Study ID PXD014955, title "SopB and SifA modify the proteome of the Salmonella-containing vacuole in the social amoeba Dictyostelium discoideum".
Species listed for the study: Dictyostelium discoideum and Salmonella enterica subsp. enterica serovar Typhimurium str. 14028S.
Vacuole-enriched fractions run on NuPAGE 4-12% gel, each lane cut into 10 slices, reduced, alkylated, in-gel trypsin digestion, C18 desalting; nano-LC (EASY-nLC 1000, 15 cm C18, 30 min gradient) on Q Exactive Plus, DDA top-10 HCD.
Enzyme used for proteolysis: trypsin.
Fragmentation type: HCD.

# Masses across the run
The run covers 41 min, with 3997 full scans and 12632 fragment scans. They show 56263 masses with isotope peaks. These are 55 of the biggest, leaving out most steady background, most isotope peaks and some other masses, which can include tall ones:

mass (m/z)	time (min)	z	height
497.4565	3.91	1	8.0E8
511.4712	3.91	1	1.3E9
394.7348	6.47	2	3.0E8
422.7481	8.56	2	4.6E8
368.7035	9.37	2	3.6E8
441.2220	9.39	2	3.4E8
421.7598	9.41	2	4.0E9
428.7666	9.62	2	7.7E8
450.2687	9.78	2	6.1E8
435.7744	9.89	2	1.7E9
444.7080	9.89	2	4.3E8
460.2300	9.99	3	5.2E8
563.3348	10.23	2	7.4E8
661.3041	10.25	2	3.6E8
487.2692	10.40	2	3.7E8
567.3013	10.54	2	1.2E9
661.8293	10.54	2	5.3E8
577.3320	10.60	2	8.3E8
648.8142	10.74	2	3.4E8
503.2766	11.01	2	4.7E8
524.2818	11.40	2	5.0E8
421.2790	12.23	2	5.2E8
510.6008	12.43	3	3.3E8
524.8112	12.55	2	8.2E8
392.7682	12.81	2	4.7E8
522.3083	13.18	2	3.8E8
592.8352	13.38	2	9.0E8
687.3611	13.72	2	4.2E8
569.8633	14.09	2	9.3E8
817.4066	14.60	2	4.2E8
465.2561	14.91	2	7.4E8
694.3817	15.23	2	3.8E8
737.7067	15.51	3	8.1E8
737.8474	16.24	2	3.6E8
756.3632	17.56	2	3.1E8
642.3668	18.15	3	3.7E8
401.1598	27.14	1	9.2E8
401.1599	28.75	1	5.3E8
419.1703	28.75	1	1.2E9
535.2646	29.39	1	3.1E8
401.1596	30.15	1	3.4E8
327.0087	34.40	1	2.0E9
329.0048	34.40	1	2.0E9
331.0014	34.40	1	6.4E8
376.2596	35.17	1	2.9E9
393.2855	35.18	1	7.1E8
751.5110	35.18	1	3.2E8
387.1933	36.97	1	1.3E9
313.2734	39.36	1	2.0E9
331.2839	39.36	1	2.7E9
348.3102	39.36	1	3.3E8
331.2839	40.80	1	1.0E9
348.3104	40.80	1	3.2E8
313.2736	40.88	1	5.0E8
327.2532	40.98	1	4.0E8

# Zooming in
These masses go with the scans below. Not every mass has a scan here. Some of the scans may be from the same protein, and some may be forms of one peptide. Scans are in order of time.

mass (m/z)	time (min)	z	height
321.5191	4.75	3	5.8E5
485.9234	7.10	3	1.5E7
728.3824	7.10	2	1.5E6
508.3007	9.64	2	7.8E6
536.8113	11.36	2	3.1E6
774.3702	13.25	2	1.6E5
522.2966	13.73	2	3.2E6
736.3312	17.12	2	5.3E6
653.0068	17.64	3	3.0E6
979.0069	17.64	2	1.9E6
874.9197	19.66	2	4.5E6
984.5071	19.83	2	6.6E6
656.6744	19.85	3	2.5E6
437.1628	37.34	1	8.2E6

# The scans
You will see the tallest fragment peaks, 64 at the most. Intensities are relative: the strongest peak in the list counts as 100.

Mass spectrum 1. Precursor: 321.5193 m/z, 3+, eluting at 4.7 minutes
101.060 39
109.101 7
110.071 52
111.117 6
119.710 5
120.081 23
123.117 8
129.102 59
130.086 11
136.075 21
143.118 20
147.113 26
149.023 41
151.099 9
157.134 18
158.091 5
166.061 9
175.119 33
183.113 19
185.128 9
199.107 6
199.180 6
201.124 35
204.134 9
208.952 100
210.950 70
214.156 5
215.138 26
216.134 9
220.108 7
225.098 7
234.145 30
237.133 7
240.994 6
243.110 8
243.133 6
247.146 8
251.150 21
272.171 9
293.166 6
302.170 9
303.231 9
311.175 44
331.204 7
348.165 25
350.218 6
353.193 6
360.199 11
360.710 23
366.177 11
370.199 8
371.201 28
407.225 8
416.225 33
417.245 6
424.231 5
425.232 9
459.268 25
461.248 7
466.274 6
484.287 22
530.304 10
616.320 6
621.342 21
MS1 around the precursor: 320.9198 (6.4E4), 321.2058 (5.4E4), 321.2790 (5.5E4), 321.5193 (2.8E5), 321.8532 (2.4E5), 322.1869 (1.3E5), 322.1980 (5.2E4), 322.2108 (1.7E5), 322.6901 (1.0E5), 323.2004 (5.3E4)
Likeliest peptide: LEVHLHSK, probability 99%
Protein: Glutamate dehydrogenase 2 (glud2, Q54VI3)
Matched peaks:
  110.071 imm. H
  129.102 y(1)-H2O
  130.086 y(1)-NH3
  147.113 y(1)
  215.138 a(2)
  216.134 y(2)-H2O
  234.145 y(2)
  243.133 b(2)
  302.170 y(5)-H2O++
  311.175 y(5)++
  348.165 int(EVH-H2O)
  350.218 int(VHL)
  353.193 y(3)-H2O
  360.710 y(6)++
  366.177 int(EVH)
  371.201 y(3)
  416.225 y(7)-H2O++
  425.232 y(7)++
  461.248 b(4)-H2O
  466.274 y(4)-H2O
  484.287 y(4)
  621.342 y(5)

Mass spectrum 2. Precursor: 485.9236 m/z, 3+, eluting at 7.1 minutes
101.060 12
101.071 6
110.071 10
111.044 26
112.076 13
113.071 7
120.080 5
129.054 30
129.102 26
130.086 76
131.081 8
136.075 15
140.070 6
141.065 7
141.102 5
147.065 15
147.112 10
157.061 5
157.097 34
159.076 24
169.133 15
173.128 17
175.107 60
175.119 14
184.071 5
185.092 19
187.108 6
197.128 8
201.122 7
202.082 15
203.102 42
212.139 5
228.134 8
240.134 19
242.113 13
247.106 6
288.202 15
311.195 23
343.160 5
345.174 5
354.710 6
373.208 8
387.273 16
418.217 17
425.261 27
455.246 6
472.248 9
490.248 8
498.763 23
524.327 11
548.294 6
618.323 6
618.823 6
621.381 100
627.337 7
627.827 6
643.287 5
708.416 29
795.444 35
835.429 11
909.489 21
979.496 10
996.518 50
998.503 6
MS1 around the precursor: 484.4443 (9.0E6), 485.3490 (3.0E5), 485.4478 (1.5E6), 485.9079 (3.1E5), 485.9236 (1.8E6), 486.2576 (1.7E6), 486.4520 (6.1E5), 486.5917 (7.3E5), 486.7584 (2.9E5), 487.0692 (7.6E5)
Likeliest peptide: TTGTVSNSSPVHLR, probability 99%
Protein: Glutamate dehydrogenase 2 (glud2, Q54VI3)
Matched peaks:
  110.071 imm. H
  131.081 int(TG-CO)
  141.065 int(TG-H2O)
  159.076 int(TG)
  169.133 int(PV-CO)
  173.128 int(TV-CO)
  175.107 a(2)
  175.119 y(1)
  184.071 int(SN-H2O)
  185.092 b(2)-H2O
  187.108 int(VS)
  197.128 int(PV)
  201.122 int(TV)
  202.082 int(SN)
  203.102 b(2)
  242.113 b(3)-H2O
  288.202 y(2)
  311.195 y(5)++
  343.160 b(4)-H2O
  345.174 int(GTVS)
  354.710 y(6)++
  425.261 y(3)
  455.246 y(8)++
  490.248 y(9)-NH3++
  498.763 y(9)++
  524.327 y(4)
  548.294 y(10)++
  618.323 y(12)-H2O++
  618.823 y(12)-NH3++
  621.381 y(5)
  627.337 y(12)++
  708.416 y(6)
  795.444 y(7)
  909.489 y(8)
  979.496 y(9)-NH3
  996.518 y(9)

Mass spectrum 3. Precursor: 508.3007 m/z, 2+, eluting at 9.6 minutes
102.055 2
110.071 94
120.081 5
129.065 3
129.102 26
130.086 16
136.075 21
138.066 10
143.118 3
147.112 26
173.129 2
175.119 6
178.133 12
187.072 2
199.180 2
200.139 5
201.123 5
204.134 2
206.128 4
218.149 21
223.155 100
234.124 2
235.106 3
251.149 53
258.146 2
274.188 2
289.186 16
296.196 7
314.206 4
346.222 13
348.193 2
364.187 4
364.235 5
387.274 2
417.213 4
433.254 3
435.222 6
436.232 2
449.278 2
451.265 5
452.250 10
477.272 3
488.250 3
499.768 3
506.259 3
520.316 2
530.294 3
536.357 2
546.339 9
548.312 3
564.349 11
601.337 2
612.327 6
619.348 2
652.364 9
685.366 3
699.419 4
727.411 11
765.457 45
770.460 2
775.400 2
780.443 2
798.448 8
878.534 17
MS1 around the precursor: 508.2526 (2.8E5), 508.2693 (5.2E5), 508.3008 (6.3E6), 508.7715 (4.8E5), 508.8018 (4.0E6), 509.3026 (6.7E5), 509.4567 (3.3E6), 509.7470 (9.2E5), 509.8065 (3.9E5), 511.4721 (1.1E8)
Likeliest peptide: HILSLYAAK, probability 99%
Protein: Glutamate dehydrogenase 2 (glud2, Q54VI3)
Matched peaks:
  110.071 imm. H
  129.102 y(1)-H2O
  130.086 y(1)-NH3
  136.075 imm. Y
  147.112 y(1)
  200.139 y(2)-H2O
  201.123 y(2)-NH3
  218.149 y(2)
  223.155 a(2)
  235.106 int(YA)
  251.149 b(2)
  289.186 y(3)
  296.196 int(ILS-H2O)
  314.206 int(ILS)
  346.222 b(3)-H2O
  348.193 int(LYA)
  364.187 int(SLY)
  364.235 b(3)
  433.254 b(4)-H2O
  435.222 y(4)-NH3
  451.265 b(4)
  452.250 y(4)
  477.272 int(LSLY)
  536.357 a(5)
  546.339 b(5)-H2O
  548.312 y(5)-NH3
  564.349 b(5)
  652.364 y(6)
  699.419 a(6)
  727.411 b(6)
  780.443 b(7)-H2O
  798.448 b(7)
  878.534 y(8)

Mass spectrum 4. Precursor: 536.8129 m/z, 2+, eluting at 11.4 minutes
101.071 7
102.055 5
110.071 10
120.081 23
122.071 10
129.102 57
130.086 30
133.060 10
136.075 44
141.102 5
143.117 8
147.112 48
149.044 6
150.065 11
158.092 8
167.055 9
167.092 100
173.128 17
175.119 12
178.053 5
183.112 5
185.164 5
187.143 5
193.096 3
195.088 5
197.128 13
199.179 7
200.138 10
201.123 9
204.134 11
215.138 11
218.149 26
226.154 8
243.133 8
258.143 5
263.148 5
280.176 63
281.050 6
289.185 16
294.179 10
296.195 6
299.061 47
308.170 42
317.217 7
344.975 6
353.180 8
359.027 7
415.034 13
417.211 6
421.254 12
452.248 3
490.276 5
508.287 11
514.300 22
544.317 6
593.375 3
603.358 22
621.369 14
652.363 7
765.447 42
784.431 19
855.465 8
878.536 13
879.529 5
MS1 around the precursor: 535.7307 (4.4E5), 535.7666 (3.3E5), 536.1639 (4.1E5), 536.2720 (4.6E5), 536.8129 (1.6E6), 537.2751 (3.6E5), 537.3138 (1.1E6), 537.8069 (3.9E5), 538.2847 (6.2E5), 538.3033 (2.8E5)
Likeliest peptide: H[Carbamidomethyl]ILSLYAAK, probability 45%; or [Carbamidomethyl]-HILSLYAAK, probability 45%
The doubt is over which residue is modified.
Protein: Glutamate dehydrogenase 2 (glud2, Q54VI3)
Matched peaks for the leading candidate:
  110.071 imm. H
  129.102 y(1)-H2O
  130.086 y(1)-NH3
  136.075 imm. Y
  147.112 y(1)
  167.092 a(1)
  200.138 y(2)-H2O
  201.123 y(2)-NH3
  218.149 y(2)
  280.176 a(2)
  289.185 y(3)
  308.170 b(2)
  421.254 b(3)
  452.248 y(4)
  490.276 b(4)-H2O
  508.287 b(4)
  593.375 a(5)
  603.358 b(5)-H2O
  621.369 b(5)
  652.363 y(6)
  765.447 y(7)
  784.431 b(6)
  855.465 b(7)
  878.536 y(8)

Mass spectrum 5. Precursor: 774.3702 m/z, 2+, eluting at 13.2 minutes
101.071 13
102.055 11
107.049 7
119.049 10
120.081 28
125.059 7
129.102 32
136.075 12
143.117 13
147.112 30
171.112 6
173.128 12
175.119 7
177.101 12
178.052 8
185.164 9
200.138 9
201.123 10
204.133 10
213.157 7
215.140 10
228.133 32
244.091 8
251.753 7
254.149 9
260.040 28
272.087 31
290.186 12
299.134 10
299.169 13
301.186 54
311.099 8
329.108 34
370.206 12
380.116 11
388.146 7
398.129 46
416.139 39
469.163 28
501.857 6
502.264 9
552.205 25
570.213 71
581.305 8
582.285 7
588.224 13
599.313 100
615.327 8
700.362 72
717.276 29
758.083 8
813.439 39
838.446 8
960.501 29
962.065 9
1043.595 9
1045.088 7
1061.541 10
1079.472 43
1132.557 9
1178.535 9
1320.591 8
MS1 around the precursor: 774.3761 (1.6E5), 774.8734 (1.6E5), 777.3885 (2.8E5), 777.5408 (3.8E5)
Likeliest peptide: [Formyl]-NEGSATFITPSNPGK, probability 90%
Protein: Glutamate dehydrogenase 2 (glud2, Q54VI3)
Matched peaks:
  102.055 imm. E
  120.081 imm. F
  129.102 y(1)-H2O
  147.112 y(1)
  204.133 y(2)
  215.140 int(IT)
  244.091 a(2)
  272.087 b(2)
  299.134 int(PSN)
  301.186 y(3)
  311.099 b(3)-H2O
  329.108 b(3)
  388.146 a(4)
  398.129 b(4)-H2O
  416.139 b(4)
  469.163 b(5)-H2O
  502.264 y(5)
  570.213 b(6)-H2O
  581.305 y(6)-H2O
  582.285 y(6)-NH3
  588.224 b(6)
  599.313 y(6)
  700.362 y(7)
  717.276 b(7)-H2O
  813.439 y(8)

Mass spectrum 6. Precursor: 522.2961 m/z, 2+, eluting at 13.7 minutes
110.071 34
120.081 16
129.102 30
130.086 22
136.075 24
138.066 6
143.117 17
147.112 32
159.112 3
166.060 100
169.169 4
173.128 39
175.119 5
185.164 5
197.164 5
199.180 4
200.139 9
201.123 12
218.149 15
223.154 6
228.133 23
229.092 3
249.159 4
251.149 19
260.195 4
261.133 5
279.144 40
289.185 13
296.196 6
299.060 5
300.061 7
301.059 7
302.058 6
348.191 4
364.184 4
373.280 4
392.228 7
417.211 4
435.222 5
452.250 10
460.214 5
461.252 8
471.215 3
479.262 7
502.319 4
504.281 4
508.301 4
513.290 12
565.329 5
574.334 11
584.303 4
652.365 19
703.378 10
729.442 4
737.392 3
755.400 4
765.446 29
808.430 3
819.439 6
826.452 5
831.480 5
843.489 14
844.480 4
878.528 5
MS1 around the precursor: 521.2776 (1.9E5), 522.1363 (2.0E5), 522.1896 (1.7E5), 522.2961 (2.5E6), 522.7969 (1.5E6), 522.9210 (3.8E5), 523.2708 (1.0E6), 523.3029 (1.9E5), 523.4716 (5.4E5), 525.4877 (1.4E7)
Compared with scan 3, the neutral mass is about 27.99 Da heavier. Shared peaks include scan 3's y(1), y(2), y(3), y(4), y(6) and y(8). Shifted by that mass: scan 3's b(2) to 279.144, b(3) to 392.228, b(4) to 479.262, b(6) to 755.400, b(7) to 826.452.
Likeliest peptide: [Formyl]-HILSLYAAK, probability 90%
Protein: Glutamate dehydrogenase 2 (glud2, Q54VI3)
Matched peaks:
  110.071 imm. H
  129.102 y(1)-H2O
  130.086 y(1)-NH3
  136.075 imm. Y
  138.066 a(1)
  147.112 y(1)
  166.060 b(1)
  200.139 y(2)-H2O
  201.123 y(2)-NH3
  218.149 y(2)
  251.149 a(2)
  261.133 b(2)-H2O
  279.144 b(2)
  289.185 y(3)
  348.191 int(LYA)
  364.184 int(SLY)
  392.228 b(3)
  435.222 y(4)-NH3
  452.250 y(4)
  461.252 b(4)-H2O
  479.262 b(4)
  513.290 parent-H2O++
  565.329 y(5)
  574.334 b(5)-H2O
  652.365 y(6)
  737.392 b(6)-H2O
  755.400 b(6)
  765.446 y(7)
  808.430 b(7)-H2O
  826.452 b(7)
  878.528 y(8)

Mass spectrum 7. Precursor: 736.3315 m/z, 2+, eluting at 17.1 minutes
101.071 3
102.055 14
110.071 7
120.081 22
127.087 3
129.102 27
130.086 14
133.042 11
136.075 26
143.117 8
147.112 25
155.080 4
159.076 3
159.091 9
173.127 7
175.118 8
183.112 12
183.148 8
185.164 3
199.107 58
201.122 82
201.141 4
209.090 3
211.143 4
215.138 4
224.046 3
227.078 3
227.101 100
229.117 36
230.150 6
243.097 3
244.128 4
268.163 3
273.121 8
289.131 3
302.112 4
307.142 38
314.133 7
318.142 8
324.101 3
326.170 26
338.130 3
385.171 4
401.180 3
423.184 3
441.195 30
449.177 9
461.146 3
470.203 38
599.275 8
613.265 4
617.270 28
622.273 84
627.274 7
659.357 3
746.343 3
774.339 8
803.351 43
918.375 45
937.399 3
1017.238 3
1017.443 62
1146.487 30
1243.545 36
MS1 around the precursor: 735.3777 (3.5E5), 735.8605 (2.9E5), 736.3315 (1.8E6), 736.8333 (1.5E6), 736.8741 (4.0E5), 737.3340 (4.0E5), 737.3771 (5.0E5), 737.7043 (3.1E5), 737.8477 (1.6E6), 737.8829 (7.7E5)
Likeliest peptide: VEPEVDWFYC[Carbamidomethyl]K, probability 99%
Protein: Glutamate dehydrogenase 2 (glud2, Q54VI3)
Matched peaks:
  102.055 imm. E
  120.081 imm. F
  129.102 y(1)-H2O
  130.086 y(1)-NH3
  133.042 imm. C(cam)
  136.075 imm. Y
  147.112 y(1)
  159.091 imm. W
  199.107 int(EP-CO)
  201.122 a(2)
  209.090 int(EP-H2O)
  227.101 int(EP)
  229.117 b(2)
  289.131 y(2)-H2O
  302.112 int(DW)
  307.142 y(2)
  324.101 int(YC[Carbamidomethyl])
  326.170 b(3)
  401.180 int(VDW)
  441.195 int(PEVD)
  449.177 int(DWF)
  470.203 y(3)
  613.265 y(9)-H2O++
  617.270 y(4)
  622.273 y(9)++
  627.274 int(PEVDW)
  774.339 int(PEVDWF)
  803.351 y(5)
  918.375 y(6)
  1017.443 y(7)
  1146.487 y(8)
  1243.545 y(9)

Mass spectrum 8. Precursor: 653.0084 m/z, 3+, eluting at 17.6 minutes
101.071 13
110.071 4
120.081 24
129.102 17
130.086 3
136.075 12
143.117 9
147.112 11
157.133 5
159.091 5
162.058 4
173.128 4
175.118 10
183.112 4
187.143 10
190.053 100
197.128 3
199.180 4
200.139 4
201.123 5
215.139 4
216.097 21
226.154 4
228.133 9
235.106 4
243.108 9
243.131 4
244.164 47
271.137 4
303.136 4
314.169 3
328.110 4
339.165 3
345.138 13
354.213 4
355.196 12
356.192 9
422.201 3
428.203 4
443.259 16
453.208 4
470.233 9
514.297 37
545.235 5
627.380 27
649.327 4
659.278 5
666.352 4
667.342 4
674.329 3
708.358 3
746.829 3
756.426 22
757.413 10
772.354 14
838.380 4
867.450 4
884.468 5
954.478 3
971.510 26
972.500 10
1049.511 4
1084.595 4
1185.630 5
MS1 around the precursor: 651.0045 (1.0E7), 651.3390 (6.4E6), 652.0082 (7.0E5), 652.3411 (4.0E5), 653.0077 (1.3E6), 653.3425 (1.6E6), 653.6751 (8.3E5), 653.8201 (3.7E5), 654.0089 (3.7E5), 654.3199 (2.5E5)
Likeliest peptide: [Acetyl]-M[Oxidation]LNQNLTISQEIAAQPK, probability 99%
Protein: Glutamate dehydrogenase 2 (glud2, Q54VI3)
Matched peaks:
  101.071 imm. Q
  129.102 y(1)-H2O
  130.086 y(1)-NH3
  147.112 y(1)
  162.058 a(1)
  173.128 int(IS-CO)
  183.112 int(IS-H2O)
  187.143 int(LT-CO)
  190.053 b(1)
  197.128 int(LT-H2O)
  200.139 int(LN-CO)
  201.123 int(IS)
  215.139 int(LT)
  216.097 int(SQ)
  226.154 y(2)-H2O
  228.133 int(LN)
  243.108 int(NQ)
  243.131 int(EI)
  244.164 y(2)
  271.137 int(AAQ)
  303.136 b(2)
  314.169 int(EIA)
  345.138 int(SQE)
  354.213 y(3)-H2O
  355.196 y(3)-NH3
  356.192 int(LNQ)
  443.259 y(4)
  470.233 int(LNQN)
  514.297 y(5)
  545.235 b(4)
  627.380 y(6)
  659.278 b(5)
  756.426 y(7)
  772.354 b(6)
  867.450 y(8)-NH3
  954.478 y(9)-NH3
  971.510 y(9)
  1084.595 y(10)
  1185.630 y(11)

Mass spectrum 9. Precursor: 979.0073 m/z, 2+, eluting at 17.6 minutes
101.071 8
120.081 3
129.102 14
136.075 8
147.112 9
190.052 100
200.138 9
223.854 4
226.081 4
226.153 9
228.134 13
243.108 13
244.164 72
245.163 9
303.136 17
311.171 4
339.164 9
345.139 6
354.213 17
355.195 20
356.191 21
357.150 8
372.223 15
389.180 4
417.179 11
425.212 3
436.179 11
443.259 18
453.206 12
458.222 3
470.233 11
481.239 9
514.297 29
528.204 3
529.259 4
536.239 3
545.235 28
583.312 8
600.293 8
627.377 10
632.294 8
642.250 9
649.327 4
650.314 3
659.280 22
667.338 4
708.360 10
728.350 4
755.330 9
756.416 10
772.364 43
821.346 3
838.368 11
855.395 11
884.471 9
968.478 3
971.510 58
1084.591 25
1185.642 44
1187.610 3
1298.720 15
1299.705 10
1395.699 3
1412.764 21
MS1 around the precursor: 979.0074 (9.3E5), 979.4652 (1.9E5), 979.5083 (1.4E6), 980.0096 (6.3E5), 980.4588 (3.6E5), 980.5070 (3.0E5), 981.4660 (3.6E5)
The same neutral mass as scan 8, in a different charge state and at about the same time. Shared peaks include that scan's y(2), y(4), y(5), y(6), y(7), y(9), y(10) and y(11).
Likeliest peptide: [Acetyl]-M[Oxidation]LNQNLTISQEIAAQPK, probability 99%
Protein: Glutamate dehydrogenase 2 (glud2, Q54VI3)
Matched peaks:
  101.071 imm. Q
  129.102 y(1)-H2O
  147.112 y(1)
  190.052 b(1)
  200.138 int(LN-CO)
  226.153 y(2)-H2O
  228.134 int(LN)
  243.108 int(NQ)
  244.164 y(2)
  303.136 b(2)
  345.139 int(SQE)
  354.213 y(3)-H2O
  355.195 y(3)-NH3
  356.191 int(LNQ)
  357.150 int(NQN)
  372.223 y(3)
  389.180 a(3)
  417.179 b(3)
  443.259 y(4)
  458.222 int(ISQE)
  470.233 int(LNQN)
  481.239 b(4)-CH4SO
  514.297 y(5)
  528.204 b(4)-NH3
  545.235 b(4)
  627.377 y(6)
  642.250 b(5)-NH3
  659.280 b(5)
  708.360 b(6)-CH4SO
  755.330 b(6)-NH3
  756.416 y(7)
  772.364 b(6)
  855.395 b(7)-H2O
  884.471 y(8)
  968.478 b(8)-H2O
  971.510 y(9)
  1084.591 y(10)
  1185.642 y(11)
  1298.720 y(12)
  1412.764 y(13)

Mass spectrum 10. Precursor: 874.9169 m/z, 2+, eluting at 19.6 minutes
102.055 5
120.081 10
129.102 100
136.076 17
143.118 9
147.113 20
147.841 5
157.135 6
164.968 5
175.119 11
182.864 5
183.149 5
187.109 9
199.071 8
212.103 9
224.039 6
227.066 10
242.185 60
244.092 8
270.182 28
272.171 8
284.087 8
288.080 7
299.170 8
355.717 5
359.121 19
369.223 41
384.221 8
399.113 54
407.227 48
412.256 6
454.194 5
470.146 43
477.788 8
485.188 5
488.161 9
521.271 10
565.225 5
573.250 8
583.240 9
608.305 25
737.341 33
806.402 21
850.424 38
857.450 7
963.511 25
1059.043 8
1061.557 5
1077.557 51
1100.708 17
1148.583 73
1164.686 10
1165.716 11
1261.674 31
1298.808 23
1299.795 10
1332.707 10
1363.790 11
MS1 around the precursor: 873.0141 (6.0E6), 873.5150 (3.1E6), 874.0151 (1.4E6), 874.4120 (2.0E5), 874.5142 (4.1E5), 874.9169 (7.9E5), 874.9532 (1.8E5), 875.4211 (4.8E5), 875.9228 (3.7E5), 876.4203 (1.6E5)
Likeliest peptide: EDGDALANLLESNPYK, probability 99%
Protein: Glutamate dehydrogenase 2 (glud2, Q54VI3)
Matched peaks:
  102.055 a(1)
  129.102 y(1)-H2O
  136.076 imm. Y
  147.113 y(1)
  212.103 int(NP)
  227.066 b(2)-H2O
  244.092 int(GDA)
  284.087 b(3)-H2O
  288.080 int(DGD)
  299.170 int(LAN)
  359.121 int(DGDA)
  399.113 b(4)-H2O
  407.227 y(3)
  412.256 int(LANL)
  470.146 b(5)-H2O
  488.161 b(5)
  521.271 y(4)
  583.240 b(6)-H2O
  608.305 y(5)
  737.341 y(6)
  850.424 y(7)
  963.511 y(8)
  1077.557 y(9)
  1148.583 y(10)
  1261.674 y(11)
  1332.707 y(12)

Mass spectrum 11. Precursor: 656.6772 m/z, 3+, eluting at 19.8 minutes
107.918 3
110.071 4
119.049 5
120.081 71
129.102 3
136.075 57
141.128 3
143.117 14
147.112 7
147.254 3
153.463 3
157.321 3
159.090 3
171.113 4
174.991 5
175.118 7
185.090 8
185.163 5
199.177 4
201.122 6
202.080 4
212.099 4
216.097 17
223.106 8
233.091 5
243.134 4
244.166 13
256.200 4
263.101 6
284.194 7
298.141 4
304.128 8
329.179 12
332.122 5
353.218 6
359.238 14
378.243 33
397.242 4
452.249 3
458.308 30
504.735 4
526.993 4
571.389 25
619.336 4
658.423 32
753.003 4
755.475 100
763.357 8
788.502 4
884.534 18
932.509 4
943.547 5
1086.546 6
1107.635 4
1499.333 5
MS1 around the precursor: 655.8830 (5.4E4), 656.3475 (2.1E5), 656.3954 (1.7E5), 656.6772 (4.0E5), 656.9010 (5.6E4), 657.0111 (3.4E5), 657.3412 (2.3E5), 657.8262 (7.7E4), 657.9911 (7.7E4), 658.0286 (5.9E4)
Likeliest peptide: LGLDSNYFDSTPSIVIAR, probability 90%
Protein: Glutamate dehydrogenase 2 (glud2, Q54VI3)
Matched peaks:
  120.081 imm. F
  136.075 imm. Y
  143.117 a(2)
  171.113 b(2)
  175.118 y(1)
  185.090 int(PS)
  201.122 int(SI)
  202.080 int(SN)
  256.200 a(3)
  263.101 int(FD)
  284.194 b(3)
  359.238 y(3)
  378.243 y(7)++
  397.242 int(PSIV)
  458.308 y(4)
  571.389 y(5)
  658.423 y(6)
  755.475 y(7)
  763.357 b(7)
  943.547 y(9)

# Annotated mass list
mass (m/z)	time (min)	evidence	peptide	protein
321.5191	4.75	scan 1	LEVHLHSK	glud2
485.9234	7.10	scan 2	TTGTVSNSSPVHLR	glud2
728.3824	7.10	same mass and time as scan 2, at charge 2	TTGTVSNSSPVHLR	glud2
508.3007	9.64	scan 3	HILSLYAAK	glud2
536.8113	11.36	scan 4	H[Carbamidomethyl]ILSLYAAK (site uncertain)	glud2
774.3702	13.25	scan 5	[Formyl]-NEGSATFITPSNPGK	glud2
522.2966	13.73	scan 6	[Formyl]-HILSLYAAK	glud2
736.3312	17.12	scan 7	VEPEVDWFYC[Carbamidomethyl]K	glud2
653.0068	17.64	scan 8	[Acetyl]-M[Oxidation]LNQNLTISQEIAAQPK	glud2
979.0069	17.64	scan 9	[Acetyl]-M[Oxidation]LNQNLTISQEIAAQPK	glud2
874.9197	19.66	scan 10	EDGDALANLLESNPYK	glud2
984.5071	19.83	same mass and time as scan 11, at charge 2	LGLDSNYFDSTPSIVIAR	glud2
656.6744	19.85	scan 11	LGLDSNYFDSTPSIVIAR	glud2
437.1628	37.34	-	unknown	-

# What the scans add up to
- Scans 1, 2, 3, 4, 5, 6, 7, 8, 9, 10 and 11: 8 peptides of Glutamate dehydrogenase 2 (glud2, Q54VI3). These scans cover residues 1-17, 24-39, 60-97, 107-129 and 191-204 of its 1042 residues.